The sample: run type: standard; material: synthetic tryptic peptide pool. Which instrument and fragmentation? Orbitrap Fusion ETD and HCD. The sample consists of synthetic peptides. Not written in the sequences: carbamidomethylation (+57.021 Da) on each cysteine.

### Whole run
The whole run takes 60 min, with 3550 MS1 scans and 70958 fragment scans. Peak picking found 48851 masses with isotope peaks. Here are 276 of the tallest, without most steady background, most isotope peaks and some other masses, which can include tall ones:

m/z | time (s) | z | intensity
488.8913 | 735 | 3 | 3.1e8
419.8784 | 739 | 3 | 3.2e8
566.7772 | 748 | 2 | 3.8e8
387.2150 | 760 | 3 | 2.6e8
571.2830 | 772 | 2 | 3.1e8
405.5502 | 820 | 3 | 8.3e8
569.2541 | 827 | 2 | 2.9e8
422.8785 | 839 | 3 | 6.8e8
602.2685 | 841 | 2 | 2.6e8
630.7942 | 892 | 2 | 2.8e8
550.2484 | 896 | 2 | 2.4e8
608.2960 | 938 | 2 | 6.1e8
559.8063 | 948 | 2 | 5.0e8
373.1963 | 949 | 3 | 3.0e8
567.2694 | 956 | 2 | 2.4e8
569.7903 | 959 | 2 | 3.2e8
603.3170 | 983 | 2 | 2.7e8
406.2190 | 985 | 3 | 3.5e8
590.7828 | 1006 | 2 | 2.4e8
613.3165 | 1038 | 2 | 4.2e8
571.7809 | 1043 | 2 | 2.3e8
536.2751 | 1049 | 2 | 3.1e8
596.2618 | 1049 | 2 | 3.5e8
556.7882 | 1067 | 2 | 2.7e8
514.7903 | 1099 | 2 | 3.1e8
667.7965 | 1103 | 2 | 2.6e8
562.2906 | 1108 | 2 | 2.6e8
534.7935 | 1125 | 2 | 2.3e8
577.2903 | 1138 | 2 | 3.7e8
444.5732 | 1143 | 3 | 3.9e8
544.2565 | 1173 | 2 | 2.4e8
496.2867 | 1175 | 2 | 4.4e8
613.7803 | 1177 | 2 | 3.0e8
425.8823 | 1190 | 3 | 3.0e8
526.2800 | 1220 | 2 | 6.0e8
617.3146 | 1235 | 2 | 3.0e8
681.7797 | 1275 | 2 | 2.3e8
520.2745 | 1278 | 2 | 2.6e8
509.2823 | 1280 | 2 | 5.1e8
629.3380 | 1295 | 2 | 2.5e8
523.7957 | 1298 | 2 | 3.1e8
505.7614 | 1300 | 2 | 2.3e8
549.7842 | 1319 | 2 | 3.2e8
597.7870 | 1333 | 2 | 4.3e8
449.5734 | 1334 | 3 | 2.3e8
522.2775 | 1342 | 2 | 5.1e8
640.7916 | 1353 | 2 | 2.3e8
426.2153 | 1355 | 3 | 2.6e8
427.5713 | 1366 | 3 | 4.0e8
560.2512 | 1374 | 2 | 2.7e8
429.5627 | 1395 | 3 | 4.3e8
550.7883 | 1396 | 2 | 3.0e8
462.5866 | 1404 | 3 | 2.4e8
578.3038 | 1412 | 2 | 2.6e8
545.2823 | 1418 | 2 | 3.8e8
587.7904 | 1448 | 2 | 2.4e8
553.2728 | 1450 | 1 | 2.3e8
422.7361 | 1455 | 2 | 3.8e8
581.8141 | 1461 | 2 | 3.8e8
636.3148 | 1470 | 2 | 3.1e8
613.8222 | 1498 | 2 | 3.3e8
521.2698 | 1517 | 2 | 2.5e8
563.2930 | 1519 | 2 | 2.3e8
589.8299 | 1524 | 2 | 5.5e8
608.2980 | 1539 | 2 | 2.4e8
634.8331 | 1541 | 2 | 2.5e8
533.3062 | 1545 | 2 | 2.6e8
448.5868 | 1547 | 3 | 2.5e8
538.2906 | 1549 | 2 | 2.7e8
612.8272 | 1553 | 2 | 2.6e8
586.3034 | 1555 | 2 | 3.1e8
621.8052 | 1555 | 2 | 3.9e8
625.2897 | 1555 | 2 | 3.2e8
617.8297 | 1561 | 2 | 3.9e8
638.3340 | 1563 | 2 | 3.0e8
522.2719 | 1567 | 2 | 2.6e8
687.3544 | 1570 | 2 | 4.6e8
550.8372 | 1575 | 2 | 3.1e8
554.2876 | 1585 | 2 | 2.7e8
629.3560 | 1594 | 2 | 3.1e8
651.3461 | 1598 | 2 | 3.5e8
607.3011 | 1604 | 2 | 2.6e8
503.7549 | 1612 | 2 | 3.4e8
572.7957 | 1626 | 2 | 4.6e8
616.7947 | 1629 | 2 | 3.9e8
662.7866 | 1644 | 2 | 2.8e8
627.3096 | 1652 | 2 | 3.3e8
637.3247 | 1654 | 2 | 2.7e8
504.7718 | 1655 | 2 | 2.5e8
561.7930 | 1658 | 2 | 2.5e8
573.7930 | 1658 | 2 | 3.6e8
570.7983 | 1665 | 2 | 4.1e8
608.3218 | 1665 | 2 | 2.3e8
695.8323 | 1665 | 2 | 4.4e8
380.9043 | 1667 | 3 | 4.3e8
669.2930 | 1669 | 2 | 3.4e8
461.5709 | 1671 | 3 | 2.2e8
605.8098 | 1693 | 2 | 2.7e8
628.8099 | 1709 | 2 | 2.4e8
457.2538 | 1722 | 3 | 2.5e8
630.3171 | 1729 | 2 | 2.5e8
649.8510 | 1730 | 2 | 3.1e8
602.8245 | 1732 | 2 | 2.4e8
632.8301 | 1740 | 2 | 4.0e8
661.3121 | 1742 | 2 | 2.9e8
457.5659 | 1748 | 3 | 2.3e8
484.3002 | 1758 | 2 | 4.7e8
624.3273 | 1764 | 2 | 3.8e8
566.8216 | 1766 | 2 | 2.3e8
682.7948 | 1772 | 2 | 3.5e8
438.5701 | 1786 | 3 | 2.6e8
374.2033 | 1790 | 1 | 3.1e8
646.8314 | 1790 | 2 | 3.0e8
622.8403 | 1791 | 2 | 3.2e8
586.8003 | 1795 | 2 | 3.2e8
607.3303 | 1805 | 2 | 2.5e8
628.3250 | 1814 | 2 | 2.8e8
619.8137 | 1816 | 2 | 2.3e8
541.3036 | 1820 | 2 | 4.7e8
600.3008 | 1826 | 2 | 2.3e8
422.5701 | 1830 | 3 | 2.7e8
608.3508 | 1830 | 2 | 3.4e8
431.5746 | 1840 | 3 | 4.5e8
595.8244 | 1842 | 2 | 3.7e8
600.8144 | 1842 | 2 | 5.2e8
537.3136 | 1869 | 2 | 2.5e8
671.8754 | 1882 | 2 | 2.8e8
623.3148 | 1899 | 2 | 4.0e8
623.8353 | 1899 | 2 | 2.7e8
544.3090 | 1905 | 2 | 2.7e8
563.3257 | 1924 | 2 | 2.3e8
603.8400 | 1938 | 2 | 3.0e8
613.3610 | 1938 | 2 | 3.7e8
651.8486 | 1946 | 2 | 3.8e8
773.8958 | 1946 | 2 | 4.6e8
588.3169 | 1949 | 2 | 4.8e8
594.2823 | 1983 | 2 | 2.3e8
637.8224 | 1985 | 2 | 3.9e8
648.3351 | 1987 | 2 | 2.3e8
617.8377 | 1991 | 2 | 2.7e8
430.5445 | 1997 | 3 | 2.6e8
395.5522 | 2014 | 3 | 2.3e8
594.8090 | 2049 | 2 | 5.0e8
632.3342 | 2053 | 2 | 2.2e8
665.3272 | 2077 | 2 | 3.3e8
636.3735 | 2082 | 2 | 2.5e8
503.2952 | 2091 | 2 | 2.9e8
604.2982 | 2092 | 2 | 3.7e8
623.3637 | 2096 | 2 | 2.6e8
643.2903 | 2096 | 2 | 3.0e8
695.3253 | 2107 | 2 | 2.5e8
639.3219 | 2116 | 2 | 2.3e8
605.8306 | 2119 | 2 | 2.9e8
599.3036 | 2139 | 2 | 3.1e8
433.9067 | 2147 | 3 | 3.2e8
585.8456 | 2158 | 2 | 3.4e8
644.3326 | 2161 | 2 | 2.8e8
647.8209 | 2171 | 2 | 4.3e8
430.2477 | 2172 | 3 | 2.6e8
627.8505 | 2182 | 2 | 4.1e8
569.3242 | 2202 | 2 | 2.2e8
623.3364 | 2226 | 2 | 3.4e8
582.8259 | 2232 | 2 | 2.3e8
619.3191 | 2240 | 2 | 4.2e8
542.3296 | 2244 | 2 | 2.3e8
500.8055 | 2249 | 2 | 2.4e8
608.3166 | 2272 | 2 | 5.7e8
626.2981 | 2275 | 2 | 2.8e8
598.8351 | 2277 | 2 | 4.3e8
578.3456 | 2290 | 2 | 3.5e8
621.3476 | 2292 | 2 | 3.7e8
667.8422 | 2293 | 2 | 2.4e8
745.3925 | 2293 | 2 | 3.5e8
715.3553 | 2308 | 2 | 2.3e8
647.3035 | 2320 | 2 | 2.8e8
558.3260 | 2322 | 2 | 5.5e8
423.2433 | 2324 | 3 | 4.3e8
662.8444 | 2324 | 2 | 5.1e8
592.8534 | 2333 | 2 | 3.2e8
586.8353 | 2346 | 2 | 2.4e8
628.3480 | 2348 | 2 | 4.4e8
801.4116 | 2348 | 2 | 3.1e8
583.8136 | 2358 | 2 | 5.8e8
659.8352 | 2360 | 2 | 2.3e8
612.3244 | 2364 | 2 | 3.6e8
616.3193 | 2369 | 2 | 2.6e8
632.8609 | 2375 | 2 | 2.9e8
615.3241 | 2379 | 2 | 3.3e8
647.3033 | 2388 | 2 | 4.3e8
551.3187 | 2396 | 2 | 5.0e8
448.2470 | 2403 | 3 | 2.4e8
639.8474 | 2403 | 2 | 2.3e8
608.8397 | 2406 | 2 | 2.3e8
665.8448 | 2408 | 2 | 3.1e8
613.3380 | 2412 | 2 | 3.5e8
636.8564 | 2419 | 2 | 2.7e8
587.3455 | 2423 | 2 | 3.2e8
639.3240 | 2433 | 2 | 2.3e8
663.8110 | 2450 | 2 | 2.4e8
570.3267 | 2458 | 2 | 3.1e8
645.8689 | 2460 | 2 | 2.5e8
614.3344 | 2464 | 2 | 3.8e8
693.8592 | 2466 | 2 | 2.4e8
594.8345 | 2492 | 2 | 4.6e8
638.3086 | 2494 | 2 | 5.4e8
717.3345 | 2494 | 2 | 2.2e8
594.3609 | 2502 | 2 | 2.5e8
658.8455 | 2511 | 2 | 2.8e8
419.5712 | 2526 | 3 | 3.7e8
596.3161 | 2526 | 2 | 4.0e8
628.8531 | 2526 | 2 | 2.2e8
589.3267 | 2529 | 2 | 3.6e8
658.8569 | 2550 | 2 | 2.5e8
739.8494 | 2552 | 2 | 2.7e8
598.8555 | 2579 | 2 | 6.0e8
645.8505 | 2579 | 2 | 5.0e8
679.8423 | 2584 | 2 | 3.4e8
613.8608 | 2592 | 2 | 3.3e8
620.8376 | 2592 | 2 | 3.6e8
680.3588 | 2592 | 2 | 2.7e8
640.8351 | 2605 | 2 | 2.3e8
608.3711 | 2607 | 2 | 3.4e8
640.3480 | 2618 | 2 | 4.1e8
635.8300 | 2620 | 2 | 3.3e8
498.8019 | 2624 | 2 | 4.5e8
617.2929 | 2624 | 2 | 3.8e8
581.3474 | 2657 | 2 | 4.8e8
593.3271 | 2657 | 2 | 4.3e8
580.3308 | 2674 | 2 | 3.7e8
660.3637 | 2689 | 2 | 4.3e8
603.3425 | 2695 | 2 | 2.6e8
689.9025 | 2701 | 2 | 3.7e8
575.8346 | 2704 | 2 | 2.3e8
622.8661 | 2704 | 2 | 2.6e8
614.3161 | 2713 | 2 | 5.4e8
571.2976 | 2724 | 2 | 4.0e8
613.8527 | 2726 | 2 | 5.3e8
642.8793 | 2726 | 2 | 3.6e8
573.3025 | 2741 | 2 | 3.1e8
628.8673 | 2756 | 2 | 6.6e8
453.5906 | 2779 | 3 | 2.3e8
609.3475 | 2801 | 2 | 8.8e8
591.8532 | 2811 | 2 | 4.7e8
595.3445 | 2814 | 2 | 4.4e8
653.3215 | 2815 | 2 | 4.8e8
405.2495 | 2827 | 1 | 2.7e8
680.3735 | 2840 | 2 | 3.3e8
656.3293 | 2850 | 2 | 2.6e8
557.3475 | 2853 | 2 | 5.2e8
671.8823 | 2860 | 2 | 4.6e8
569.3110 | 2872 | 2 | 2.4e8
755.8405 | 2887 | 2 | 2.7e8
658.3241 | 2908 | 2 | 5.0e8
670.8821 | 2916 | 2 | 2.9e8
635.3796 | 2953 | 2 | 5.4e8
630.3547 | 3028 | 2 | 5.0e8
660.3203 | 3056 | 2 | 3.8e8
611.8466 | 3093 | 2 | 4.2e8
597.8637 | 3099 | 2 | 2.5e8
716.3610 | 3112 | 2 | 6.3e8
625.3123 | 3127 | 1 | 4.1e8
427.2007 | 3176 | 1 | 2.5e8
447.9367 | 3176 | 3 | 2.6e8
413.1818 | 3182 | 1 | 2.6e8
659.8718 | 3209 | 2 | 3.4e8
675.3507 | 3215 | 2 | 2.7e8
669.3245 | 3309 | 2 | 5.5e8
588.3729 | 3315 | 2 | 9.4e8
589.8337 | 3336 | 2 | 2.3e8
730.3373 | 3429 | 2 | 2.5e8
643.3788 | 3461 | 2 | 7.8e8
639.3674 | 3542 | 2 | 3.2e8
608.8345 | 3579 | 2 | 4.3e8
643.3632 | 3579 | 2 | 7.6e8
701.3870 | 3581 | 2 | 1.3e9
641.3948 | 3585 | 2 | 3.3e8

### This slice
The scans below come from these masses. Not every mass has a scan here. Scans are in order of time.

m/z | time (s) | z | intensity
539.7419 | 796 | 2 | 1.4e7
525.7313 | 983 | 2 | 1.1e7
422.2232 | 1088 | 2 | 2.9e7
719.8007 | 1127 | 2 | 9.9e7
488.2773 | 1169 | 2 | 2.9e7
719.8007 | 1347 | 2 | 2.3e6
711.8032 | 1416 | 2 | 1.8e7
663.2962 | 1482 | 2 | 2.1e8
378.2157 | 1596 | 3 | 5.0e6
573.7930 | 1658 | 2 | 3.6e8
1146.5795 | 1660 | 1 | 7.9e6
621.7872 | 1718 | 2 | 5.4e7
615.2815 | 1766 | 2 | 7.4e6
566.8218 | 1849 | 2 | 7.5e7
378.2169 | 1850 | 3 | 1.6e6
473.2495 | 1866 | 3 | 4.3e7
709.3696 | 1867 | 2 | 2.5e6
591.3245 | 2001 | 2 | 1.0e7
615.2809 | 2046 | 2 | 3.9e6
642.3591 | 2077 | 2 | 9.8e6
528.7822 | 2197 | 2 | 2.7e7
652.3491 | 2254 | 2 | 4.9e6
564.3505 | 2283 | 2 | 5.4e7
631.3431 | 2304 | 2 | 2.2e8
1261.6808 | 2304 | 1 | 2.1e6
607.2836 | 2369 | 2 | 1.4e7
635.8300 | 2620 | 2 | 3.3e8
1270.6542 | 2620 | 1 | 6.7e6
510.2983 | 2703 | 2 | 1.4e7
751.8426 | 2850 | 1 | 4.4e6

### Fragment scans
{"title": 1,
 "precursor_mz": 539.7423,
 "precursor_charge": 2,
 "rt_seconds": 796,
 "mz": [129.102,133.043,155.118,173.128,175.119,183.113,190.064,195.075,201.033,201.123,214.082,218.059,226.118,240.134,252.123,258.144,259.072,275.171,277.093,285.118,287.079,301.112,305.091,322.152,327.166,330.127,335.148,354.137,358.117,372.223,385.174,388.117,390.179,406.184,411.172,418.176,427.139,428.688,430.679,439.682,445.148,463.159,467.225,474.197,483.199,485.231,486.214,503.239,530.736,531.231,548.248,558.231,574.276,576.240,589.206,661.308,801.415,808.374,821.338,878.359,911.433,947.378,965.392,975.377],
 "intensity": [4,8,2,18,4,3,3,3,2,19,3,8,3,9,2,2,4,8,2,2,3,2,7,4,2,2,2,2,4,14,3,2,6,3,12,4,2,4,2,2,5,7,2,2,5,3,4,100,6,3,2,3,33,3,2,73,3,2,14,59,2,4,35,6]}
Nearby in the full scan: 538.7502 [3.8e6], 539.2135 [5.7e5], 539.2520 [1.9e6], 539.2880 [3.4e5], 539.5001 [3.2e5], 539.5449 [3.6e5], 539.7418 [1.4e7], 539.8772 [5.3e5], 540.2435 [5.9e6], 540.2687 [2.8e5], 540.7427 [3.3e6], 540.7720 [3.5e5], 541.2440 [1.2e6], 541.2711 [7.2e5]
Best candidate: LSGCSAPACR
Certainty: confident, 99%
Next best: none found
Peak labels: 133.043 is Imm-C(cam), 173.128 is a2, 175.119 is y1, 183.113 is b2-H2O, 190.064 is int GC-CO, 201.123 is b2, 218.059 is int GC, 240.134 is b3-H2O, 258.144 is b3, 287.079 is int SGC-H2O, 305.091 is int SGC, 322.152 is y6-H2O^2, 327.166 is int SAPA, 335.148 is y2, 390.179 is a4, 406.184 is y3, 411.172 is y7^2, 418.176 is b4, 430.679 is y8-H2O^2, 439.682 is y8^2, 474.197 is y9-H2O^2, 483.199 is y9^2, 485.231 is y4-H2O, 486.214 is y4-NH3, 503.239 is y4, 530.736 is p-H2O^2, 531.231 is p-NH3^2, 548.248 is a6, 558.231 is b6-H2O, 574.276 is y5, 576.240 is b6, 661.308 is y6, 821.338 is y7, 878.359 is y8, 947.378 is y9-H2O, 965.392 is y9

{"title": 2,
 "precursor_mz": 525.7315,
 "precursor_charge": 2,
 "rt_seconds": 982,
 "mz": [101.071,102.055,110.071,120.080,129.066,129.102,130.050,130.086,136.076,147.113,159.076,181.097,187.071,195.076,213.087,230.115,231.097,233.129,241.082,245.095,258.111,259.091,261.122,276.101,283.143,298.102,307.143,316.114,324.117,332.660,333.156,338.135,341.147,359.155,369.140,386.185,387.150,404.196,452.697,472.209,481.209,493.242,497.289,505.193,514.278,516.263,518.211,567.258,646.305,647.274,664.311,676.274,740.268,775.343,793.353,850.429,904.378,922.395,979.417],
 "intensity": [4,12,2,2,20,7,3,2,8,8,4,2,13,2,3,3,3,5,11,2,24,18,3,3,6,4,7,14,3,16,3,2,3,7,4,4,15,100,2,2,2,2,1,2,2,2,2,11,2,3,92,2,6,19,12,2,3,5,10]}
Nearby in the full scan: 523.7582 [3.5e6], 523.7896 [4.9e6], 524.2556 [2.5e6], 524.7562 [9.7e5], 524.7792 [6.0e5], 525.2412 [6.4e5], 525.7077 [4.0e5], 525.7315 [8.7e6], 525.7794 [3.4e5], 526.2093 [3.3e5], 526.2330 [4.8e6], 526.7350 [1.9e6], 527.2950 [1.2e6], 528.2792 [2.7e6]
Best candidate: AGEEPYPCK
Certainty: confident, 99%
Next best: none found
Peak labels: 101.071 is a2, 102.055 is Imm-E, 129.066 is b2, 129.102 is y1-H2O, 130.086 is y1-NH3, 136.076 is Imm-Y, 147.113 is y1, 159.076 is int GE-CO, 187.071 is int GE, 230.115 is a3, 231.097 is int EE-CO, 233.129 is int PY-CO, 241.082 is int EE-H2O, 258.111 is b3, 259.091 is int EE, 261.122 is int PY, 298.102 is int GEE-H2O, 307.143 is y2, 316.114 is int GEE, 332.660 is y5^2, 333.156 is y5^2 M+1, 359.155 is a4, 369.140 is b4-H2O, 386.185 is y3-H2O, 387.150 is b4, 404.196 is y3, 452.697 is y7-H2O^2, 481.209 is y8-H2O^2, 518.211 is int PYPC, 567.258 is y4, 664.311 is y5, 775.343 is y6-H2O, 793.353 is y6, 922.395 is y7, 979.417 is y8

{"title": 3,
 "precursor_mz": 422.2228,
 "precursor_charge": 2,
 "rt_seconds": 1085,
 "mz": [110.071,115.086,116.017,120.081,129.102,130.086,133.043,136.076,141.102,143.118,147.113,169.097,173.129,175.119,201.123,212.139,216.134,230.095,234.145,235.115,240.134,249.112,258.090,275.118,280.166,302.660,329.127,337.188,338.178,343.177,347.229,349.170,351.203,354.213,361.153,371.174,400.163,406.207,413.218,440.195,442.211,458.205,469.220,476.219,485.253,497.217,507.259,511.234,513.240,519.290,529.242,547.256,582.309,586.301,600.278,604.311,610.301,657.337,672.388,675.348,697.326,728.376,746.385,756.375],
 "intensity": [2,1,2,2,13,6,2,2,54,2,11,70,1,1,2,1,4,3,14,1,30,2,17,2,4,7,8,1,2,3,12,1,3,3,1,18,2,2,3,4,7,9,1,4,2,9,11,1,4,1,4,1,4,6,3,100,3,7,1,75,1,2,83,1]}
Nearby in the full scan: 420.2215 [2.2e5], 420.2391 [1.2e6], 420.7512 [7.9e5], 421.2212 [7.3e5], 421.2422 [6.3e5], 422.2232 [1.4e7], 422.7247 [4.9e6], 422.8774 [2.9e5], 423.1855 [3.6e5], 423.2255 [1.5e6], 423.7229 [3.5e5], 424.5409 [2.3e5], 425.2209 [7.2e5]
Best candidate: PAAPCLSK
Certainty: confident, 99%
Next best: none found
Peak labels: 129.102 is y1-H2O, 130.086 is y1-NH3, 133.043 is Imm-C(cam), 141.102 is a2, 147.113 is y1, 169.097 is b2, 173.129 is int LS-CO, 201.123 is int LS, 212.139 is a3, 216.134 is y2-H2O, 230.095 is int PC-CO, 234.145 is y2, 240.134 is b3, 258.090 is int PC, 302.660 is y5^2, 329.127 is int APC, 337.188 is b4, 338.178 is y6^2, 347.229 is y3, 361.153 is int CLS, 371.174 is int PCL, 400.163 is int AAPC, 413.218 is p-H2O^2, 442.211 is int APCL, 458.205 is int PCLS, 469.220 is a5, 497.217 is b5, 507.259 is y4, 582.309 is a6, 586.301 is y5-H2O, 604.311 is y5, 610.301 is b6, 657.337 is y6-H2O, 675.348 is y6, 697.326 is b7, 728.376 is y7-H2O, 746.385 is y7

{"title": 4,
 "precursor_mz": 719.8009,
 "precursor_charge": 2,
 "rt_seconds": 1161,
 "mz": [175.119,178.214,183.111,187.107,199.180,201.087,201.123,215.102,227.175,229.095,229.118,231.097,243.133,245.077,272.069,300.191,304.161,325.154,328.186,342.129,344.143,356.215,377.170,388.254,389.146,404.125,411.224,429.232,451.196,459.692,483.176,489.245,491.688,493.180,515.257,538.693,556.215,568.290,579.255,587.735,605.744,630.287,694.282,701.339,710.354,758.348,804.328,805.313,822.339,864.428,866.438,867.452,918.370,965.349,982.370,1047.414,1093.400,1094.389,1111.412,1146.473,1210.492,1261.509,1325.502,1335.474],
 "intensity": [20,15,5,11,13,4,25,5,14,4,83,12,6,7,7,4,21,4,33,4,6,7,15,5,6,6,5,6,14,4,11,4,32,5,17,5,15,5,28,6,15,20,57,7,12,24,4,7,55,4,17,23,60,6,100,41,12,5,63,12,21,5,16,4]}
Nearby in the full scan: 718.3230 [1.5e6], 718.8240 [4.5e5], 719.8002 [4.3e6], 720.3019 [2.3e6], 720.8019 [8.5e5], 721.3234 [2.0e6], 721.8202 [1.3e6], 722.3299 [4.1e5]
Best candidate: LDVECQDQM[Oxidation]ER
Certainty: confident, 99%
Next best: none found
Peak labels: 175.119 is y1, 187.107 is int DV-CO, 201.123 is a2, 215.102 is int DV, 229.118 is b2, 300.191 is a3, 304.161 is y2, 328.186 is b3, 344.143 is int DVE, 389.146 is int VEC, 404.125 is int CQD, 451.196 is y3, 459.692 is y7-CH4SO^2, 483.176 is y7-NH3^2, 491.688 is y7^2, 515.257 is y4-CH4SO, 556.215 is y8^2, 579.255 is y4, 605.744 is y9^2, 630.287 is y5-CH4SO, 694.282 is y5, 758.348 is y6-CH4SO, 804.328 is y6-H2O, 805.313 is y6-NH3, 822.339 is y6, 918.370 is y7-CH4SO, 965.349 is y7-NH3, 982.370 is y7, 1047.414 is y8-CH4SO, 1093.400 is y8-H2O, 1094.389 is y8-NH3, 1111.412 is y8, 1146.473 is y9-CH4SO, 1210.492 is y9, 1261.509 is y10-CH4SO, 1325.502 is y10

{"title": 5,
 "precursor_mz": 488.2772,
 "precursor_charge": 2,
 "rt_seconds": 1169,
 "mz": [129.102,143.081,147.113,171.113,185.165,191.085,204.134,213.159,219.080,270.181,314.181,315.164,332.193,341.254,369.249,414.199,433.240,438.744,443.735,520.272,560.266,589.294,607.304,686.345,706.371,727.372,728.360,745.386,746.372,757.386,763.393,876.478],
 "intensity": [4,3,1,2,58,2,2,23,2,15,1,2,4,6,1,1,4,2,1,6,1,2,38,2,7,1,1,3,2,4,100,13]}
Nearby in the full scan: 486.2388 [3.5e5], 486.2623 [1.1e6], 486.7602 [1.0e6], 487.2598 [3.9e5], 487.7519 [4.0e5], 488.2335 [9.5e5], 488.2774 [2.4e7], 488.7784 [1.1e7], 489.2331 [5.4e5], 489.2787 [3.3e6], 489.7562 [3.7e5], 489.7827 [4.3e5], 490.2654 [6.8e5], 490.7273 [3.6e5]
Best candidate: VLGVSSTQGK
Certainty: confident, 99%
Next best: none found
Peak labels: 129.102 is y1-H2O, 147.113 is y1, 171.113 is int LG, 185.165 is a2, 204.134 is y2, 213.159 is b2, 270.181 is b3, 314.181 is y3-H2O, 315.164 is y3-NH3, 332.193 is y3, 341.254 is a4, 369.249 is b4, 433.240 is y4, 438.744 is y9^2, 520.272 is y5, 589.294 is y6-H2O, 607.304 is y6, 706.371 is y7, 745.386 is y8-H2O, 746.372 is y8-NH3, 763.393 is y8, 876.478 is y9

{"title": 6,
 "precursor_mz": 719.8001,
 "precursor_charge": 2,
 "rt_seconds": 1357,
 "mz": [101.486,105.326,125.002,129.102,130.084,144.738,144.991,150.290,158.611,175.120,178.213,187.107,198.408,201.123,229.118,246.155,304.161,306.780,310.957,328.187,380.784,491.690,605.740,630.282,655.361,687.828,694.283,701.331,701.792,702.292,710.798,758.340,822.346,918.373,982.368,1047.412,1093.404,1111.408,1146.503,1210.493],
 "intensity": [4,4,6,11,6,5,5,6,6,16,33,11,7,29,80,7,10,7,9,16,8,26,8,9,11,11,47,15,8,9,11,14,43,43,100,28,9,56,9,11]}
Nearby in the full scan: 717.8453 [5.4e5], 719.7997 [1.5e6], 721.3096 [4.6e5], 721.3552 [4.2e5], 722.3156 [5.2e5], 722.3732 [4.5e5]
The same precursor as scan 4, but 3 min later. The peaks in common include that scan's y2, y5, y6, y7, y7^2, y8, y9 and y9^2.
Best candidate: LDVECQDQM[Oxidation]ER
Certainty: confident, 99%
Next best: none found
Peak labels: 175.120 is y1, 201.123 is a2, 229.118 is b2, 304.161 is y2, 328.187 is b3, 491.690 is y7^2, 605.740 is y9^2, 630.282 is y5-CH4SO, 694.283 is y5, 710.798 is p-H2O^2, 758.340 is y6-CH4SO, 822.346 is y6, 918.373 is y7-CH4SO, 982.368 is y7, 1047.412 is y8-CH4SO, 1093.404 is y8-H2O, 1111.408 is y8, 1210.493 is y9

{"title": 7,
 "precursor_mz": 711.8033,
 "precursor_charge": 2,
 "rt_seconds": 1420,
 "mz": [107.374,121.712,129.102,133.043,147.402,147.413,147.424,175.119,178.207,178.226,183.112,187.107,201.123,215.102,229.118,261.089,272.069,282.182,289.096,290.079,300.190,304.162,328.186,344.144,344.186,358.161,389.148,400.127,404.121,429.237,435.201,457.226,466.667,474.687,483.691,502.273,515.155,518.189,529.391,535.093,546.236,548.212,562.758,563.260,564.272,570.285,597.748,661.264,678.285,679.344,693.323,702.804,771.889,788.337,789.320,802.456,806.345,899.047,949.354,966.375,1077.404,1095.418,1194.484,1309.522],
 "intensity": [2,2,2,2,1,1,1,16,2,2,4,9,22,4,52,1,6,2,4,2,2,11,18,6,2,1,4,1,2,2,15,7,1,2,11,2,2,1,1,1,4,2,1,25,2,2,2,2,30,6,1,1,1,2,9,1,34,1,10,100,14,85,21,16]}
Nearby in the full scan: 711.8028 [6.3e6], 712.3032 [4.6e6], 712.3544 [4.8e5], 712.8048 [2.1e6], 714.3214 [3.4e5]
Compared with scan 6, this peptide measures about 15.99 Da lighter. Shared peaks include that scan's b2, b3, y1 and y2. Moved by the same mass, divided by the ion's charge: that scan's y5 to 678.285, y6 to 806.345, y7 to 966.375, y7^2 to 483.691, y8 to 1095.418.
Best candidate: LDVECQDQMER
Certainty: confident, 99%
Next best: none found
Peak labels: 133.043 is Imm-C(cam), 175.119 is y1, 187.107 is int DV-CO, 201.123 is a2, 215.102 is int DV, 229.118 is b2, 261.089 is int ME, 272.069 is int EC-H2O, 289.096 is int CQ, 290.079 is int EC, 300.190 is a3, 304.162 is y2, 328.186 is b3, 344.144 is int DVE, 389.148 is int VEC, 404.121 is int CQD, 429.237 is a4, 435.201 is y3, 457.226 is b4, 474.687 is y7-H2O^2, 483.691 is y7^2, 546.236 is y4-NH3, 548.212 is y8^2, 563.260 is y4, 564.272 is y4 M+1, 597.748 is y9^2, 661.264 is y5-NH3, 678.285 is y5, 788.337 is y6-H2O, 789.320 is y6-NH3, 806.345 is y6, 949.354 is y7-NH3, 966.375 is y7, 1077.404 is y8-H2O, 1095.418 is y8, 1194.484 is y9, 1309.522 is y10

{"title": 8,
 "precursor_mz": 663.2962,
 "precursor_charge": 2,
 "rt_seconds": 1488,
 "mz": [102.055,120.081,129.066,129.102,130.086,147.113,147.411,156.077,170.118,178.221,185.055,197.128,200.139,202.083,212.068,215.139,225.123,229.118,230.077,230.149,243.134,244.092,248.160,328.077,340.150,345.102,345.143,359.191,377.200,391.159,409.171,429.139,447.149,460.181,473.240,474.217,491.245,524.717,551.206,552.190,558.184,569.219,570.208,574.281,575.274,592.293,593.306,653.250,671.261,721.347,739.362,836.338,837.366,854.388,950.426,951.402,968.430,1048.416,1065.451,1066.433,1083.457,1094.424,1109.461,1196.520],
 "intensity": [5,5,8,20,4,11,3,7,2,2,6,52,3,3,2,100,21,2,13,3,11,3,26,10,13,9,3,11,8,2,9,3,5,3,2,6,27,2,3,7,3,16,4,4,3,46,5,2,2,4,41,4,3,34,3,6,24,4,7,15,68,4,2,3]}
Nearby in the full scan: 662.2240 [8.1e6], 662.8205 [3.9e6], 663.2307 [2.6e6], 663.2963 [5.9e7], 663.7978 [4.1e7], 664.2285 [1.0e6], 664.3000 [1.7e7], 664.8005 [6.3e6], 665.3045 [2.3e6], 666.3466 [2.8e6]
Best candidate: EIDNDFTNETK
Certainty: confident, 99%
Next best: none found
Peak labels: 102.055 is a1, 120.081 is Imm-F, 129.102 is y1-H2O, 130.086 is y1-NH3, 147.113 is y1, 202.083 is int DN-CO, 215.139 is a2, 225.123 is b2-H2O, 229.118 is int ID, 230.077 is int DN, 230.149 is y2-H2O, 243.134 is b2, 244.092 is int NE, 248.160 is y2, 340.150 is b3-H2O, 345.102 is int DND, 345.143 is int TNE, 359.191 is y3-H2O, 377.200 is y3, 473.240 is y4-H2O, 474.217 is y4-NH3, 491.245 is y4, 569.219 is b5-H2O, 570.208 is b5-NH3, 574.281 is y5-H2O, 592.293 is y5, 593.306 is y5 M+1, 721.347 is y6-H2O, 739.362 is y6, 837.366 is y7-NH3, 854.388 is y7, 950.426 is y8-H2O, 951.402 is y8-NH3, 968.430 is y8, 1065.451 is y9-H2O, 1066.433 is y9-NH3, 1083.457 is y9

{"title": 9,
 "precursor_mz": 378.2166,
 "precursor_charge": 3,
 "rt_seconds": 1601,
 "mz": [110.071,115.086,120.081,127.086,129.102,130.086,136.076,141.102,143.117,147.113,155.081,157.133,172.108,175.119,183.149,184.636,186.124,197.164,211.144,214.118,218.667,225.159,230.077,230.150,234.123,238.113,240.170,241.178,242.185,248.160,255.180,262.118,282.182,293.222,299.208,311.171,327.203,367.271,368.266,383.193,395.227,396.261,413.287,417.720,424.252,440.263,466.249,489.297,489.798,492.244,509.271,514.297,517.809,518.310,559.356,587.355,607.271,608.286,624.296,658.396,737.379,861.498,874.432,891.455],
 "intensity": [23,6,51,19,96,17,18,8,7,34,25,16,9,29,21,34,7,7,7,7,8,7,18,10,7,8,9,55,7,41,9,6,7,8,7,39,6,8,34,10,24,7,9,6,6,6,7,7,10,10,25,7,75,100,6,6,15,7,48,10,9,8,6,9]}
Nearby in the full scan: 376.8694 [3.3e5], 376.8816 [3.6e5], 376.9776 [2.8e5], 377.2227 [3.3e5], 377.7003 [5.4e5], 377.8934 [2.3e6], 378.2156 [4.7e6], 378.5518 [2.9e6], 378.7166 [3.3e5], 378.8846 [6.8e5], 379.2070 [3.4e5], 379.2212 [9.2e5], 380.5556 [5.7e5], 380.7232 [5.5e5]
Best candidate: KGLPIDNFTK
Certainty: confident, 99%
Next best: none found
Peak labels: 120.081 is Imm-F, 129.102 is y1-H2O, 130.086 is y1-NH3, 141.102 is b3-H2O^2, 147.113 is y1, 186.124 is b2, 230.150 is y2-H2O, 248.160 is y2, 255.180 is b5^2, 282.182 is b3-NH3, 299.208 is b3, 368.266 is a4, 395.227 is y3, 396.261 is b4, 417.720 is y7^2, 492.244 is y4-NH3, 509.271 is y4, 607.271 is y5-NH3, 624.296 is y5, 737.379 is y6

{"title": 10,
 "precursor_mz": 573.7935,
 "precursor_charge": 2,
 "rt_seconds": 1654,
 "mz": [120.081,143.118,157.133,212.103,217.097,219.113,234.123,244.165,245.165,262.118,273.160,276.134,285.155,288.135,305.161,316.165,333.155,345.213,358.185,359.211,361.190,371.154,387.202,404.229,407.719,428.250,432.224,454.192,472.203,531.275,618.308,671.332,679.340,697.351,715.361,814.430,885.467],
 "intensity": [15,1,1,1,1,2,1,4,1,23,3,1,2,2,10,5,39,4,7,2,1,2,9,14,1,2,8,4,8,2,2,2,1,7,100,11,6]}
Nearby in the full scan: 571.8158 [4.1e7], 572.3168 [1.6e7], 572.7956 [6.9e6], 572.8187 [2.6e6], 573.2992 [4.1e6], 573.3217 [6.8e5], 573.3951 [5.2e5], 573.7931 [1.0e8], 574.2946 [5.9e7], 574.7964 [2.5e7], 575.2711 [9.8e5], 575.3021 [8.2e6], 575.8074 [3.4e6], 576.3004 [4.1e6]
Best candidate: GGFAVPSGETPK
Certainty: confident, 99%
Next best: none found
Peak labels: 120.081 is Imm-F, 219.113 is int FA, 234.123 is a3, 244.165 is y2, 245.165 is y2 M+1, 262.118 is b3, 276.134 is int GFA, 305.161 is a4, 333.155 is b4, 345.213 is y3, 358.185 is y7^2, 371.154 is int PSGE, 404.229 is a5, 407.719 is y8^2, 432.224 is b5, 472.203 is int PSGET, 531.275 is y5, 618.308 is y6, 697.351 is y7-H2O, 715.361 is y7, 814.430 is y8, 885.467 is y9

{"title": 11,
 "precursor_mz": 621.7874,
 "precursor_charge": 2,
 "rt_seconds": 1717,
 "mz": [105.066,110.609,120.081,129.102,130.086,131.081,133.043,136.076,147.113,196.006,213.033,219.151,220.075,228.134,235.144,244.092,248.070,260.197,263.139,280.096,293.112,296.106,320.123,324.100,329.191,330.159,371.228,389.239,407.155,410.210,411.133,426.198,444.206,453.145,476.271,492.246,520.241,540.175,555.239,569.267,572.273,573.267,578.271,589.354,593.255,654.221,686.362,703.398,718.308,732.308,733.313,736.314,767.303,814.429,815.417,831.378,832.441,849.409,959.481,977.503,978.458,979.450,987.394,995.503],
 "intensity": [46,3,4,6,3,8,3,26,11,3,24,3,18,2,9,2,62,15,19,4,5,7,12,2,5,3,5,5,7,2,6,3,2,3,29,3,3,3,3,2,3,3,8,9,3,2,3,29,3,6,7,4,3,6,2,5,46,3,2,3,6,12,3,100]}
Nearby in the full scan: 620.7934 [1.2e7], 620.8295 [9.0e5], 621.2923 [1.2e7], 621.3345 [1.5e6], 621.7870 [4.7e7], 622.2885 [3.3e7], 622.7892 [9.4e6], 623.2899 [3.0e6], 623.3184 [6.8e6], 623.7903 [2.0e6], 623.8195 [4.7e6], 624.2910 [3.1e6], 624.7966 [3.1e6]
Best candidate: SCYENISELK
Certainty: confident, 99%
Next best: none found
Peak labels: 129.102 is y1-H2O, 130.086 is y1-NH3, 133.043 is Imm-C(cam), 136.076 is Imm-Y, 147.113 is y1, 220.075 is a2, 228.134 is int NI, 244.092 is int EN, 248.070 is b2, 260.197 is y2, 293.112 is int YE, 296.106 is int CY-CO, 324.100 is int CY, 371.228 is y3-H2O, 389.239 is y3, 407.155 is int YEN, 411.133 is b3, 444.206 is int ENIS, 453.145 is int CYE, 476.271 is y4, 520.241 is int YENI, 540.175 is b4, 569.267 is y9-H2O^2, 578.271 is y9^2, 589.354 is y5, 654.221 is b5, 703.398 is y6, 767.303 is b6, 814.429 is y7-H2O, 815.417 is y7-NH3, 832.441 is y7, 995.503 is y8

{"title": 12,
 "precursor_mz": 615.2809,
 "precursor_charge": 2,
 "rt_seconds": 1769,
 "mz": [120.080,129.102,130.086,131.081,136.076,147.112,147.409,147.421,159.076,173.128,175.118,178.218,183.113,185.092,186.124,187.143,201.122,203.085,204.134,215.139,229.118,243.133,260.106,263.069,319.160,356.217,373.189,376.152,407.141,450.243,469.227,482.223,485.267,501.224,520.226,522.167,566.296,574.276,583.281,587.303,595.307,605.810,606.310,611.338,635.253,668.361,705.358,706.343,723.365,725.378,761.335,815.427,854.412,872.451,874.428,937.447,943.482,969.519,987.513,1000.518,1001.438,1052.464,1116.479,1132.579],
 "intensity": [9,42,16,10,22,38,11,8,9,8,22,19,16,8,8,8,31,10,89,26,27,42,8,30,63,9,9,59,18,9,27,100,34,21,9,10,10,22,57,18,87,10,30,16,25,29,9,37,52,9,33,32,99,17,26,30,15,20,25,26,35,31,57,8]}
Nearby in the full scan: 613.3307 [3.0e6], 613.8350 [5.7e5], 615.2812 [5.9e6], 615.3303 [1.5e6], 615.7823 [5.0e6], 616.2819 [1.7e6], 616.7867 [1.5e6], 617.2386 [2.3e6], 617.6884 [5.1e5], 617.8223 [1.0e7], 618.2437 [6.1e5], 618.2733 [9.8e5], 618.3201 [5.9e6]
Best candidate: LDM[Oxidation]MQIYDGK
Certainty: confident, 98%
Next best: none found
Peak labels: 129.102 is y1-H2O, 130.086 is y1-NH3, 136.076 is Imm-Y, 147.112 is y1, 186.124 is y2-H2O, 201.122 is a2, 204.134 is y2, 229.118 is b2, 260.106 is int MQ, 263.069 is int DM[Oxidation], 319.160 is y3, 373.189 is int MQI, 376.152 is b3, 407.141 is int M[Oxidation]MQ, 469.227 is y8-CH4SO^2, 482.223 is y4, 501.224 is y8^2, 520.226 is int M[Oxidation]MQI, 522.167 is int DM[Oxidation]MQ, 583.281 is p-CH4SO^2, 595.307 is y5, 635.253 is b5, 705.358 is y6-H2O, 706.343 is y6-NH3, 723.365 is y6, 854.412 is y7, 937.447 is y8-CH4SO, 1001.438 is y8, 1052.464 is y9-CH4SO

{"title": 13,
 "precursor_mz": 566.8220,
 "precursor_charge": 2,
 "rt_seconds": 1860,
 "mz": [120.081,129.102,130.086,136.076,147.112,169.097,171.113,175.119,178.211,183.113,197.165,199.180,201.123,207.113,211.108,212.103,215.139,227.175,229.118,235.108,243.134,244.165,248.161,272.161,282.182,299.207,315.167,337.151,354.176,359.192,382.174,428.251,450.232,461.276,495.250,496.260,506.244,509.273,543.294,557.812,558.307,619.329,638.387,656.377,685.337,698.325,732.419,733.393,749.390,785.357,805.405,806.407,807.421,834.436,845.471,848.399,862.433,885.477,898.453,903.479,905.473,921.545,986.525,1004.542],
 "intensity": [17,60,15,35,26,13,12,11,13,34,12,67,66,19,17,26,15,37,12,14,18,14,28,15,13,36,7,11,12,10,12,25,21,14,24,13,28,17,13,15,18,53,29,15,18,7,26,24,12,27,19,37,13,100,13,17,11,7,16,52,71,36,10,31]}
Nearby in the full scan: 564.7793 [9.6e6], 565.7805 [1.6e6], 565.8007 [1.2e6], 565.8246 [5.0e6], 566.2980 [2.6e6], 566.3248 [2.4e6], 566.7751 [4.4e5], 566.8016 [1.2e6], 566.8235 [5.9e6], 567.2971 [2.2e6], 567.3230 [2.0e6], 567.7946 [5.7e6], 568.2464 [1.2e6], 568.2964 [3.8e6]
The same neutral mass as scan 9, at another charge, but 4 min later. Recurring here: that scan's b3, y1, y2 and y4.
Best candidate: KGLPIDNFTK
Certainty: confident, 99%
Next best: none found
Peak labels: 120.081 is Imm-F, 129.102 is y1-H2O, 130.086 is y1-NH3, 147.112 is y1, 169.097 is b2-NH3, 248.161 is y2, 282.182 is b3-NH3, 299.207 is b3, 509.273 is y4, 557.812 is p-H2O^2, 558.307 is p-NH3^2, 834.436 is y7, 885.477 is b8, 986.525 is b9, 1004.542 is y9

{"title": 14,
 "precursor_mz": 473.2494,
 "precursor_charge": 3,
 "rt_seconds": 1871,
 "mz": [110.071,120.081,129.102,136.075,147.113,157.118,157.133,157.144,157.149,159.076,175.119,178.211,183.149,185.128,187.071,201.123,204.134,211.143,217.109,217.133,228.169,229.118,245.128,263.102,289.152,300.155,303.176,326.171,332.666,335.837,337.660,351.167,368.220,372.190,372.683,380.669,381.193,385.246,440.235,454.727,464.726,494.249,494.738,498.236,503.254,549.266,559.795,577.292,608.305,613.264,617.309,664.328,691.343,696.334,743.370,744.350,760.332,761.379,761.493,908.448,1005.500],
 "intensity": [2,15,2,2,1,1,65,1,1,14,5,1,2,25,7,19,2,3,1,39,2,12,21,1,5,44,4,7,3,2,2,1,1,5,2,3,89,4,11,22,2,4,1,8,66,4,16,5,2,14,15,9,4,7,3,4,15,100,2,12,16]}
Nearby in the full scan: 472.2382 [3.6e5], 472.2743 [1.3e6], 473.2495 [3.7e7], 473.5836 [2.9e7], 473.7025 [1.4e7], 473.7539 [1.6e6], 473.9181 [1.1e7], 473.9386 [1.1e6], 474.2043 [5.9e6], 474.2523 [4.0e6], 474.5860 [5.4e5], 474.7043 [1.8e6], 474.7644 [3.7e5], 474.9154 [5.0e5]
Best candidate: ALDLPFPSHHQR
Certainty: confident, 99%
Next best: none found
Peak labels: 110.071 is Imm-H, 120.081 is Imm-F, 157.133 is a2, 175.119 is y1, 183.149 is int LP-CO, 185.128 is b2, 201.123 is int LD-CO, 211.143 is int LP, 217.133 is int PF-CO, 229.118 is int LD, 245.128 is int PF, 289.152 is y4^2, 300.155 is b3, 303.176 is y2, 326.171 is int DLP, 332.666 is y5^2, 372.190 is y6-H2O^2, 372.683 is y6-NH3^2, 381.193 is y6^2, 440.235 is y3, 454.727 is y7^2, 494.249 is y8-H2O^2, 494.738 is y8-NH3^2, 503.254 is y8^2, 559.795 is y9^2, 577.292 is y4, 608.305 is y10-H2O^2, 617.309 is y10^2, 664.328 is y5, 743.370 is y6-H2O, 744.350 is y6-NH3, 761.379 is y6, 908.448 is y7, 1005.500 is y8

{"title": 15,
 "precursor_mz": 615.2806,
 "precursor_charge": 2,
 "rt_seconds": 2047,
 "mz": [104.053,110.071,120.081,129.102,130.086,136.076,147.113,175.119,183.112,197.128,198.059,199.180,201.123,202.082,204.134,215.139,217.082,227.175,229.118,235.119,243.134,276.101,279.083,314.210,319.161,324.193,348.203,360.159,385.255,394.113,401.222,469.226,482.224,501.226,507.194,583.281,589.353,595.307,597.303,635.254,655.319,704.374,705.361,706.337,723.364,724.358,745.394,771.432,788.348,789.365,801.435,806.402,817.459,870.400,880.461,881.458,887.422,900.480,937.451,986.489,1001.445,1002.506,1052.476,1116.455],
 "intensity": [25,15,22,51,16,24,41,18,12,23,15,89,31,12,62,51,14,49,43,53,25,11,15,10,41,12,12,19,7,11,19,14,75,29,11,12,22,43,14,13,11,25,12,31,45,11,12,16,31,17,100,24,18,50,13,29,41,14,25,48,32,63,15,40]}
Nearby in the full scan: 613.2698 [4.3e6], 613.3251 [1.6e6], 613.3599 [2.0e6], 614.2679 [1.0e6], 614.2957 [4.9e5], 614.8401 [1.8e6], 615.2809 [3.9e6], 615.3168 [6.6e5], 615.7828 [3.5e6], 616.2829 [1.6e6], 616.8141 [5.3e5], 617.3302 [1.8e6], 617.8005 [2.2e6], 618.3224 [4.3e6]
The same precursor as scan 12, but 5 min later. A modification may sit on another residue here, which would move the fragments between the two sites. Recurring here: scan 12's y1, y2, y3, y4, y5, y6, y8 and y8^2.
Best candidate: LDMM[Oxidation]QIYDGK
Certainty: confident, 99%
Next best: none found
Peak labels: 104.053 is Imm-M, 129.102 is y1-H2O, 130.086 is y1-NH3, 136.076 is Imm-Y, 147.113 is y1, 201.123 is a2, 204.134 is y2, 229.118 is b2, 319.161 is y3, 360.159 is b3, 394.113 is int DMM[Oxidation], 469.226 is y8-CH4SO^2, 482.224 is y4, 501.226 is y8^2, 507.194 is b4, 583.281 is p-CH4SO^2, 595.307 is y5, 635.254 is b5, 705.361 is y6-H2O, 706.337 is y6-NH3, 723.364 is y6, 724.358 is y6 M+1, 806.402 is y7-CH4SO, 870.400 is y7, 937.451 is y8-CH4SO, 1001.445 is y8, 1052.476 is y9-CH4SO

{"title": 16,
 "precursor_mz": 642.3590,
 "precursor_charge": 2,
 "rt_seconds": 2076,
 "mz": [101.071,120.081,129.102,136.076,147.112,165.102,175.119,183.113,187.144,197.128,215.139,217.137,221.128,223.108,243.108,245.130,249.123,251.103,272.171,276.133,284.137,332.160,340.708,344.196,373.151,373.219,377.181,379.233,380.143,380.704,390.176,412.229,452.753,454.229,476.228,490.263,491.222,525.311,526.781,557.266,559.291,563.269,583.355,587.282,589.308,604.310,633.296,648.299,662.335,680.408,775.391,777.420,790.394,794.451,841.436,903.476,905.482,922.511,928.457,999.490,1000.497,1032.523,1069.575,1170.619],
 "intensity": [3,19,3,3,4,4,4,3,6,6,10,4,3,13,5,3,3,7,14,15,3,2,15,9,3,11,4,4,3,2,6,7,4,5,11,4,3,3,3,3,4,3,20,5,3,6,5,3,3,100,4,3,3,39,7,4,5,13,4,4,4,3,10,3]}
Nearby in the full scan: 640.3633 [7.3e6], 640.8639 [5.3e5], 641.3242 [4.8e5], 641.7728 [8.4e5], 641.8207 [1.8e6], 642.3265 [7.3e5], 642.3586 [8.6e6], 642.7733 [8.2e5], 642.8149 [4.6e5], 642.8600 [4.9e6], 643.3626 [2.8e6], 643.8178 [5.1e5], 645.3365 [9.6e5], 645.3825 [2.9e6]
Best candidate: ITFQNPPITPR
Certainty: confident, 99%
Next best: none found
Peak labels: 101.071 is Imm-Q, 120.081 is Imm-F, 175.119 is y1, 187.144 is a2, 197.128 is b2-H2O, 215.139 is b2, 221.128 is int TF-CO, 243.108 is int QN, 249.123 is int TF, 272.171 is y2, 276.133 is int FQ, 340.708 is y6^2, 344.196 is b3-H2O, 373.219 is y3, 377.181 is int TFQ, 390.176 is int FQN, 452.753 is y8-H2O^2, 490.263 is b4, 491.222 is int TFQN, 526.781 is y9-NH3^2, 583.355 is y5, 587.282 is b5-NH3, 604.310 is b5, 680.408 is y6, 777.420 is y7-NH3, 794.451 is y7, 905.482 is y8-NH3, 922.511 is y8, 1069.575 is y9, 1170.619 is y10

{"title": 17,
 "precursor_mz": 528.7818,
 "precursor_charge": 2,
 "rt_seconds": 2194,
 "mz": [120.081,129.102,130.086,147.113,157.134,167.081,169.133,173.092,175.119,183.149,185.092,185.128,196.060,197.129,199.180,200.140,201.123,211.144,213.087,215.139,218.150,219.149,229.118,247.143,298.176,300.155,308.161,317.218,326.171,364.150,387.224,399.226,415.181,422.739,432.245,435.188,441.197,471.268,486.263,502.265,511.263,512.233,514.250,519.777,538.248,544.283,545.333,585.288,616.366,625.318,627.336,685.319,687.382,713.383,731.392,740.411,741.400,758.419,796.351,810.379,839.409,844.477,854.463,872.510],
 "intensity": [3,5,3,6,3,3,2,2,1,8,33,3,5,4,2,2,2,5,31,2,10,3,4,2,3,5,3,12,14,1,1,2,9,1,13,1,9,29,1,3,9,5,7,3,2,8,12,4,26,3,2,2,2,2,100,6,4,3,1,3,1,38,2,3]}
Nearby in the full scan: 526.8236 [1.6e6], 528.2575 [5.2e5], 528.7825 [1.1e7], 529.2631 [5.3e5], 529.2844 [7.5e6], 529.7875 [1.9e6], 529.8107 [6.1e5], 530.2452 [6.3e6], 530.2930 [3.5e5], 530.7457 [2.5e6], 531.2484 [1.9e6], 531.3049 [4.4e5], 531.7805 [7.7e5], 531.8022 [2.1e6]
Best candidate: DPIDALDVAK
Certainty: confident, 99%
Next best: none found
Peak labels: 129.102 is y1-H2O, 130.086 is y1-NH3, 147.113 is y1, 157.134 is int AL-CO, 183.149 is int PI-CO, 185.092 is a2, 185.128 is int AL, 200.140 is y2-H2O, 201.123 is y2-NH3, 211.144 is int PI, 213.087 is b2, 218.150 is y2, 219.149 is y2 M+1, 229.118 is int ID, 298.176 is a3, 300.155 is int IDA, 308.161 is b3-H2O, 317.218 is y3, 326.171 is b3, 399.226 is int ALDV, 415.181 is int DALD, 422.739 is y8^2, 432.245 is y4, 441.197 is b4, 471.268 is y9^2, 512.233 is b5, 519.777 is p-H2O^2, 545.333 is y5, 616.366 is y6, 625.318 is b6, 713.383 is y7-H2O, 731.392 is y7, 839.409 is b8, 844.477 is y8

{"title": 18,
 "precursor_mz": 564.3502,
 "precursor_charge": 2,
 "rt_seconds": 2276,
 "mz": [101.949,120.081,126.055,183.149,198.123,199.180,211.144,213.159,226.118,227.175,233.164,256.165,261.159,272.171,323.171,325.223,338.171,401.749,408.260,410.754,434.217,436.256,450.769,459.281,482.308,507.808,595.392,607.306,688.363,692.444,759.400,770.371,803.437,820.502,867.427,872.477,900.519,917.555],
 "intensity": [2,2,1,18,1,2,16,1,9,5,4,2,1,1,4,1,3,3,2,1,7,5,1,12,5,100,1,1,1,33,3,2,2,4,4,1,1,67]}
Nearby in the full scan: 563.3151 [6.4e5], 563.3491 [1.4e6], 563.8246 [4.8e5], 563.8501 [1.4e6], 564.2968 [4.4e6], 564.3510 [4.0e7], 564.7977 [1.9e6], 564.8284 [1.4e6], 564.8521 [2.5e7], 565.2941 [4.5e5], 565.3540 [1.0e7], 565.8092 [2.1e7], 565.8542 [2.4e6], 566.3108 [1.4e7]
Best candidate: LPPQPIRPLP
Certainty: confident, 99%
Next best: none found
Peak labels: 183.149 is a2, 198.123 is int PQ-CO, 211.144 is b2, 226.118 is int PQ, 323.171 is int PPQ, 401.749 is b7^2, 408.260 is a4, 410.754 is y7^2, 436.256 is b4, 450.769 is y8-NH3^2, 459.281 is y8^2, 482.308 is y4, 507.808 is y9^2, 595.392 is y5, 692.444 is y6, 820.502 is y7, 917.555 is y8

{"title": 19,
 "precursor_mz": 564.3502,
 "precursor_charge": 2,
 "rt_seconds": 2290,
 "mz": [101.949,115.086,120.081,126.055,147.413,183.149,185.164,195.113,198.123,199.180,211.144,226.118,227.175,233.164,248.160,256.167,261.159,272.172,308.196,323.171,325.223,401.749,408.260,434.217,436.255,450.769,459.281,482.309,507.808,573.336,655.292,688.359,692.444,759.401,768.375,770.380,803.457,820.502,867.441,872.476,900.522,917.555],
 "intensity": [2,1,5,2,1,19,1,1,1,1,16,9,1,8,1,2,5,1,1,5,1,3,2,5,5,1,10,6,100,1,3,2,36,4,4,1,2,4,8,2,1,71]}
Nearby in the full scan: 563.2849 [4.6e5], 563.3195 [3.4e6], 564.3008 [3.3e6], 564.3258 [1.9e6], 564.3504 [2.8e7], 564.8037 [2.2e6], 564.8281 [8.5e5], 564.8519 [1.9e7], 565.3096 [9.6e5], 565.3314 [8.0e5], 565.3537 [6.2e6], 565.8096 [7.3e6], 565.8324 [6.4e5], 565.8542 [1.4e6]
The same precursor as scan 18 and at about the same time. Recurring here: scan 18's b4, b7^2, y4, y6, y7, y8, y8^2 and y9^2.
Best candidate: LPPQPIRPLP
Certainty: confident, 99%
Next best: none found
Peak labels: 183.149 is a2, 195.113 is int PP, 198.123 is int PQ-CO, 211.144 is b2, 226.118 is int PQ, 308.196 is b3, 323.171 is int PPQ, 401.749 is b7^2, 408.260 is a4, 436.255 is b4, 450.769 is y8-NH3^2, 459.281 is y8^2, 482.309 is y4, 507.808 is y9^2, 692.444 is y6, 820.502 is y7, 900.522 is y8-NH3, 917.555 is y8

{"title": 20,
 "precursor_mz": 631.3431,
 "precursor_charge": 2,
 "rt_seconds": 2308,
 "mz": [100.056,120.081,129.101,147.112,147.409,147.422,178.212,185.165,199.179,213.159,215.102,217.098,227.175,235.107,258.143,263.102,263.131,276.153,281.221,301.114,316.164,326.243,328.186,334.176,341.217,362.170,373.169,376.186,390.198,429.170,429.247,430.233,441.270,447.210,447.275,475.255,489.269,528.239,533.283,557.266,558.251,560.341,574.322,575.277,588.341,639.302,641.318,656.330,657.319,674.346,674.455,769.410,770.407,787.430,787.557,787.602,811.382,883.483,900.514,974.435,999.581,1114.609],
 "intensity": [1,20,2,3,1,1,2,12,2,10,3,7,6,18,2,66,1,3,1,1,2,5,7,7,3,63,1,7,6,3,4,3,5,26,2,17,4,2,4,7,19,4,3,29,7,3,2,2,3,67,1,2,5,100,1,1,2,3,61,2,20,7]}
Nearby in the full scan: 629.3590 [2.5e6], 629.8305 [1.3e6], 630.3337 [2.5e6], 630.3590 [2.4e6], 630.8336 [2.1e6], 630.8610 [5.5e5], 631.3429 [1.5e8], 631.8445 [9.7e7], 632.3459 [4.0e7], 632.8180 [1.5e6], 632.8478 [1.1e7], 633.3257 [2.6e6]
Best candidate: FDVILVQGNEK
Certainty: confident, 99%
Next best: none found
Peak labels: 120.081 is Imm-F, 129.101 is y1-H2O, 147.112 is y1, 185.165 is int VI-CO, 199.179 is int IL-CO, 213.159 is int VI, 215.102 is int DV, 227.175 is int IL, 235.107 is a2, 258.143 is y2-H2O, 263.102 is b2, 276.153 is y2, 301.114 is int GNE, 326.243 is int VIL, 328.186 is int DVI, 334.176 is a3, 341.217 is int LVQ, 362.170 is b3, 373.169 is y3-NH3, 390.198 is y3, 429.170 is int QGNE, 441.270 is int DVIL, 475.255 is b4, 557.266 is y5-H2O, 558.251 is y5-NH3, 560.341 is a5, 575.277 is y5, 588.341 is b5, 656.330 is y6-H2O, 657.319 is y6-NH3, 674.346 is y6, 770.407 is y7-NH3, 787.430 is y7, 883.483 is y8-NH3, 900.514 is y8, 999.581 is y9, 1114.609 is y10

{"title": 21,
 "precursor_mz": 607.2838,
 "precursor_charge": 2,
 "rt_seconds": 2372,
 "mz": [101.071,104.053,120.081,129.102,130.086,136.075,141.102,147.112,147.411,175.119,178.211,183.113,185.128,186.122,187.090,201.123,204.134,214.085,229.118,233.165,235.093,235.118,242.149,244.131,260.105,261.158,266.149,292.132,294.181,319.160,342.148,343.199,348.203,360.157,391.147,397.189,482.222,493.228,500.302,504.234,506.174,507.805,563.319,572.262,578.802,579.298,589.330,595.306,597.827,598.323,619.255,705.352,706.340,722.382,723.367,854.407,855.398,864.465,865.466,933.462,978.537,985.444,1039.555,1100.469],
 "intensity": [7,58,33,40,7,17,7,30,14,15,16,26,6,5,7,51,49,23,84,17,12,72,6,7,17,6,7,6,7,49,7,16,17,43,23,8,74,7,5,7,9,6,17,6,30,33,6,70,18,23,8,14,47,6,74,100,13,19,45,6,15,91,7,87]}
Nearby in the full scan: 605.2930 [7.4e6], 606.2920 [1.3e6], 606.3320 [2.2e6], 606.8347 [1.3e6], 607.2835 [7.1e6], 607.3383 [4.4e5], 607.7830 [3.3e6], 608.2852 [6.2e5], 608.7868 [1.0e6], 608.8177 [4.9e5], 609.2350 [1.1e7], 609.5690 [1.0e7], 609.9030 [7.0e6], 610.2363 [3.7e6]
Compared with scan 15, this peptide measures about 15.99 Da lighter. Recurring here: that scan's b2, b3, y1, y2, y3, y4, y5 and y6. Shifted by that mass, divided by the ion's charge: scan 15's b5 to 619.255, y7 to 854.407, y8 to 985.444, y8^2 to 493.228.
Best candidate: LDMMQIYDGK
Certainty: confident, 99%
Next best: none found
Peak labels: 101.071 is Imm-Q, 104.053 is Imm-M, 129.102 is y1-H2O, 130.086 is y1-NH3, 136.075 is Imm-Y, 147.112 is y1, 186.122 is y2-H2O, 201.123 is a2, 204.134 is y2, 229.118 is b2, 242.149 is int QI, 260.105 is int MQ, 319.160 is y3, 342.148 is b3-H2O, 360.157 is b3, 391.147 is int MMQ, 482.222 is y4, 493.228 is y8^2, 504.234 is int MMQI, 506.174 is int DMMQ, 595.306 is y5, 619.255 is b5, 705.352 is y6-H2O, 706.340 is y6-NH3, 723.367 is y6, 854.407 is y7, 855.398 is y7 M+1, 985.444 is y8, 1100.469 is y9

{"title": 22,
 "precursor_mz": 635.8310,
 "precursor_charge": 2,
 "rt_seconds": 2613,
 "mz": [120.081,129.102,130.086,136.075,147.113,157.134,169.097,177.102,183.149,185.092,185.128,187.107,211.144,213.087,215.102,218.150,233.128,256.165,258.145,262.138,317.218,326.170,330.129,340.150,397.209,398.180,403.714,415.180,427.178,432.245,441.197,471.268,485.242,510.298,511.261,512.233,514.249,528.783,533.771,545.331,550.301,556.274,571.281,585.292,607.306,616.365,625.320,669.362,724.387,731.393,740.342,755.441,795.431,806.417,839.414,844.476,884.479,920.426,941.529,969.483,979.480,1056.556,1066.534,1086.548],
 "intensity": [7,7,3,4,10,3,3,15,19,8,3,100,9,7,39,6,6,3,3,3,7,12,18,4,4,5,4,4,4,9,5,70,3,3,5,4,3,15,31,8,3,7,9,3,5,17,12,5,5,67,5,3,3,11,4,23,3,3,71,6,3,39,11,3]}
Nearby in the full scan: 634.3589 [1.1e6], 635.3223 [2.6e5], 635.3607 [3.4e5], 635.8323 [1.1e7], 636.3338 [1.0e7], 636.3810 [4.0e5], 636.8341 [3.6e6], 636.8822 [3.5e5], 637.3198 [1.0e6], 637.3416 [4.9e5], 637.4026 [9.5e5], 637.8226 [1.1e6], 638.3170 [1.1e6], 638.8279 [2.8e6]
Relative to scan 17, the neutral mass is about 214.10 Da heavier. Recurring here: scan 17's y2, y3, y4, y5, y6, y7, y8 and y9^2. Moved by the same mass: that scan's b2 to 427.178 (b4 here), b6 to 839.414 (b8 here).
Best candidate: DVDPIDALDVAK
Certainty: confident, 99%
Next best: none found
Peak labels: 129.102 is y1-H2O, 130.086 is y1-NH3, 147.113 is y1, 157.134 is int AL-CO, 183.149 is int PI-CO, 185.092 is int DP-CO, 185.128 is int AL, 187.107 is a2, 211.144 is int PI, 213.087 is int DP, 215.102 is b2, 218.150 is y2, 317.218 is y3, 326.170 is int DPI, 330.129 is b3, 397.209 is int PIDA, 415.180 is int DALD, 427.178 is b4, 432.245 is y4, 441.197 is int DPID, 471.268 is y9^2, 510.298 is int PIDAL, 528.783 is y10^2, 545.331 is y5, 616.365 is y6, 625.320 is int PIDALD, 731.393 is y7, 839.414 is b8, 844.476 is y8, 941.529 is y9, 1056.556 is y10

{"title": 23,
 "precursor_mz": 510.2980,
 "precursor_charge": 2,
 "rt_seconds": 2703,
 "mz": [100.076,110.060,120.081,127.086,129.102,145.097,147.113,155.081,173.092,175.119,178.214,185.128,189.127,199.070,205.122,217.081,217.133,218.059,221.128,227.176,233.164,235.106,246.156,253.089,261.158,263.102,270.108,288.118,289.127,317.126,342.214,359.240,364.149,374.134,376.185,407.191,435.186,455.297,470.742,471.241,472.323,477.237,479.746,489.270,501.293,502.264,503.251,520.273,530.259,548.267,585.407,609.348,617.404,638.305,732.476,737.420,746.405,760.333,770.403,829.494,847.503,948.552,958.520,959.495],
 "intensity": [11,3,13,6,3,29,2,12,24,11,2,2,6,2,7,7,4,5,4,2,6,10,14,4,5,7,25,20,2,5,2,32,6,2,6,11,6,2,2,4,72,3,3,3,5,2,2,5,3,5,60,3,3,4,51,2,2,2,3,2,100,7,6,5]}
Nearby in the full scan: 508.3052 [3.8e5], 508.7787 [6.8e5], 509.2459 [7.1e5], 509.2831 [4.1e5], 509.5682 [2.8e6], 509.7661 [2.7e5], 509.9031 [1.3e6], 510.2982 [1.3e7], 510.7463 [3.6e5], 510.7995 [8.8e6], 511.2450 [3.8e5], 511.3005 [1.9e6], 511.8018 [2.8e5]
Best candidate: ATDFLLLAR
Certainty: confident, 99%
Next best: none found
Peak labels: 120.081 is Imm-F, 145.097 is a2, 155.081 is b2-H2O, 173.092 is b2, 175.119 is y1, 185.128 is int LA, 199.070 is int TD-H2O, 217.081 is int TD, 227.176 is int LL, 233.164 is int FL-CO, 235.106 is int DF-CO, 246.156 is y2, 261.158 is int FL, 263.102 is int DF, 270.108 is b3-H2O, 288.118 is b3, 289.127 is b3 M+1, 342.214 is y3-NH3, 359.240 is y3, 364.149 is int TDF, 376.185 is int DFL, 407.191 is a4, 435.186 is b4, 455.297 is y4-NH3, 472.323 is y4, 477.237 is int TDFL, 489.270 is int DFLL, 501.293 is p-H2O^2, 520.273 is a5, 530.259 is b5-H2O, 548.267 is b5, 585.407 is y5, 732.476 is y6, 829.494 is y7-H2O, 847.503 is y7, 948.552 is y8

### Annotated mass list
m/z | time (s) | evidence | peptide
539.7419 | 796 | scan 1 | LSGCSAPACR
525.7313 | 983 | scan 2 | AGEEPYPCK
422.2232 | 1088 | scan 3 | PAAPCLSK
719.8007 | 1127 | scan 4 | LDVECQDQM[Oxidation]ER
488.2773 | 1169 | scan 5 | VLGVSSTQGK
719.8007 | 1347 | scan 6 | LDVECQDQM[Oxidation]ER
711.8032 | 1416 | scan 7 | LDVECQDQMER
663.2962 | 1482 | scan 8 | EIDNDFTNETK
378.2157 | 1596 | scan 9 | KGLPIDNFTK
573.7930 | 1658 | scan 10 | GGFAVPSGETPK
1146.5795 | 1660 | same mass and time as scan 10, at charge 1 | GGFAVPSGETPK
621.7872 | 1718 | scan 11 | SCYENISELK
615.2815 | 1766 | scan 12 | LDM[Oxidation]MQIYDGK
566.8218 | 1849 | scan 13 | KGLPIDNFTK
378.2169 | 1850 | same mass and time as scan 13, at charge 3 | KGLPIDNFTK
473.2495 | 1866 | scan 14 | ALDLPFPSHHQR
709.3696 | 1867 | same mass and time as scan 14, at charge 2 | ALDLPFPSHHQR
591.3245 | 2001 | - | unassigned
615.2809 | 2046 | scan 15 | LDMM[Oxidation]QIYDGK
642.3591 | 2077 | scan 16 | ITFQNPPITPR
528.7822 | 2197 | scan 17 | DPIDALDVAK
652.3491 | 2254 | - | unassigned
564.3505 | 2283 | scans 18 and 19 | LPPQPIRPLP
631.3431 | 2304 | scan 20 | FDVILVQGNEK
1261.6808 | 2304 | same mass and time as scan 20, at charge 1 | FDVILVQGNEK
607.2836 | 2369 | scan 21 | LDMMQIYDGK
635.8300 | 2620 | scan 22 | DVDPIDALDVAK
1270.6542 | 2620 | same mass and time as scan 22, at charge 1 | DVDPIDALDVAK
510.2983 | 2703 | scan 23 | ATDFLLLAR
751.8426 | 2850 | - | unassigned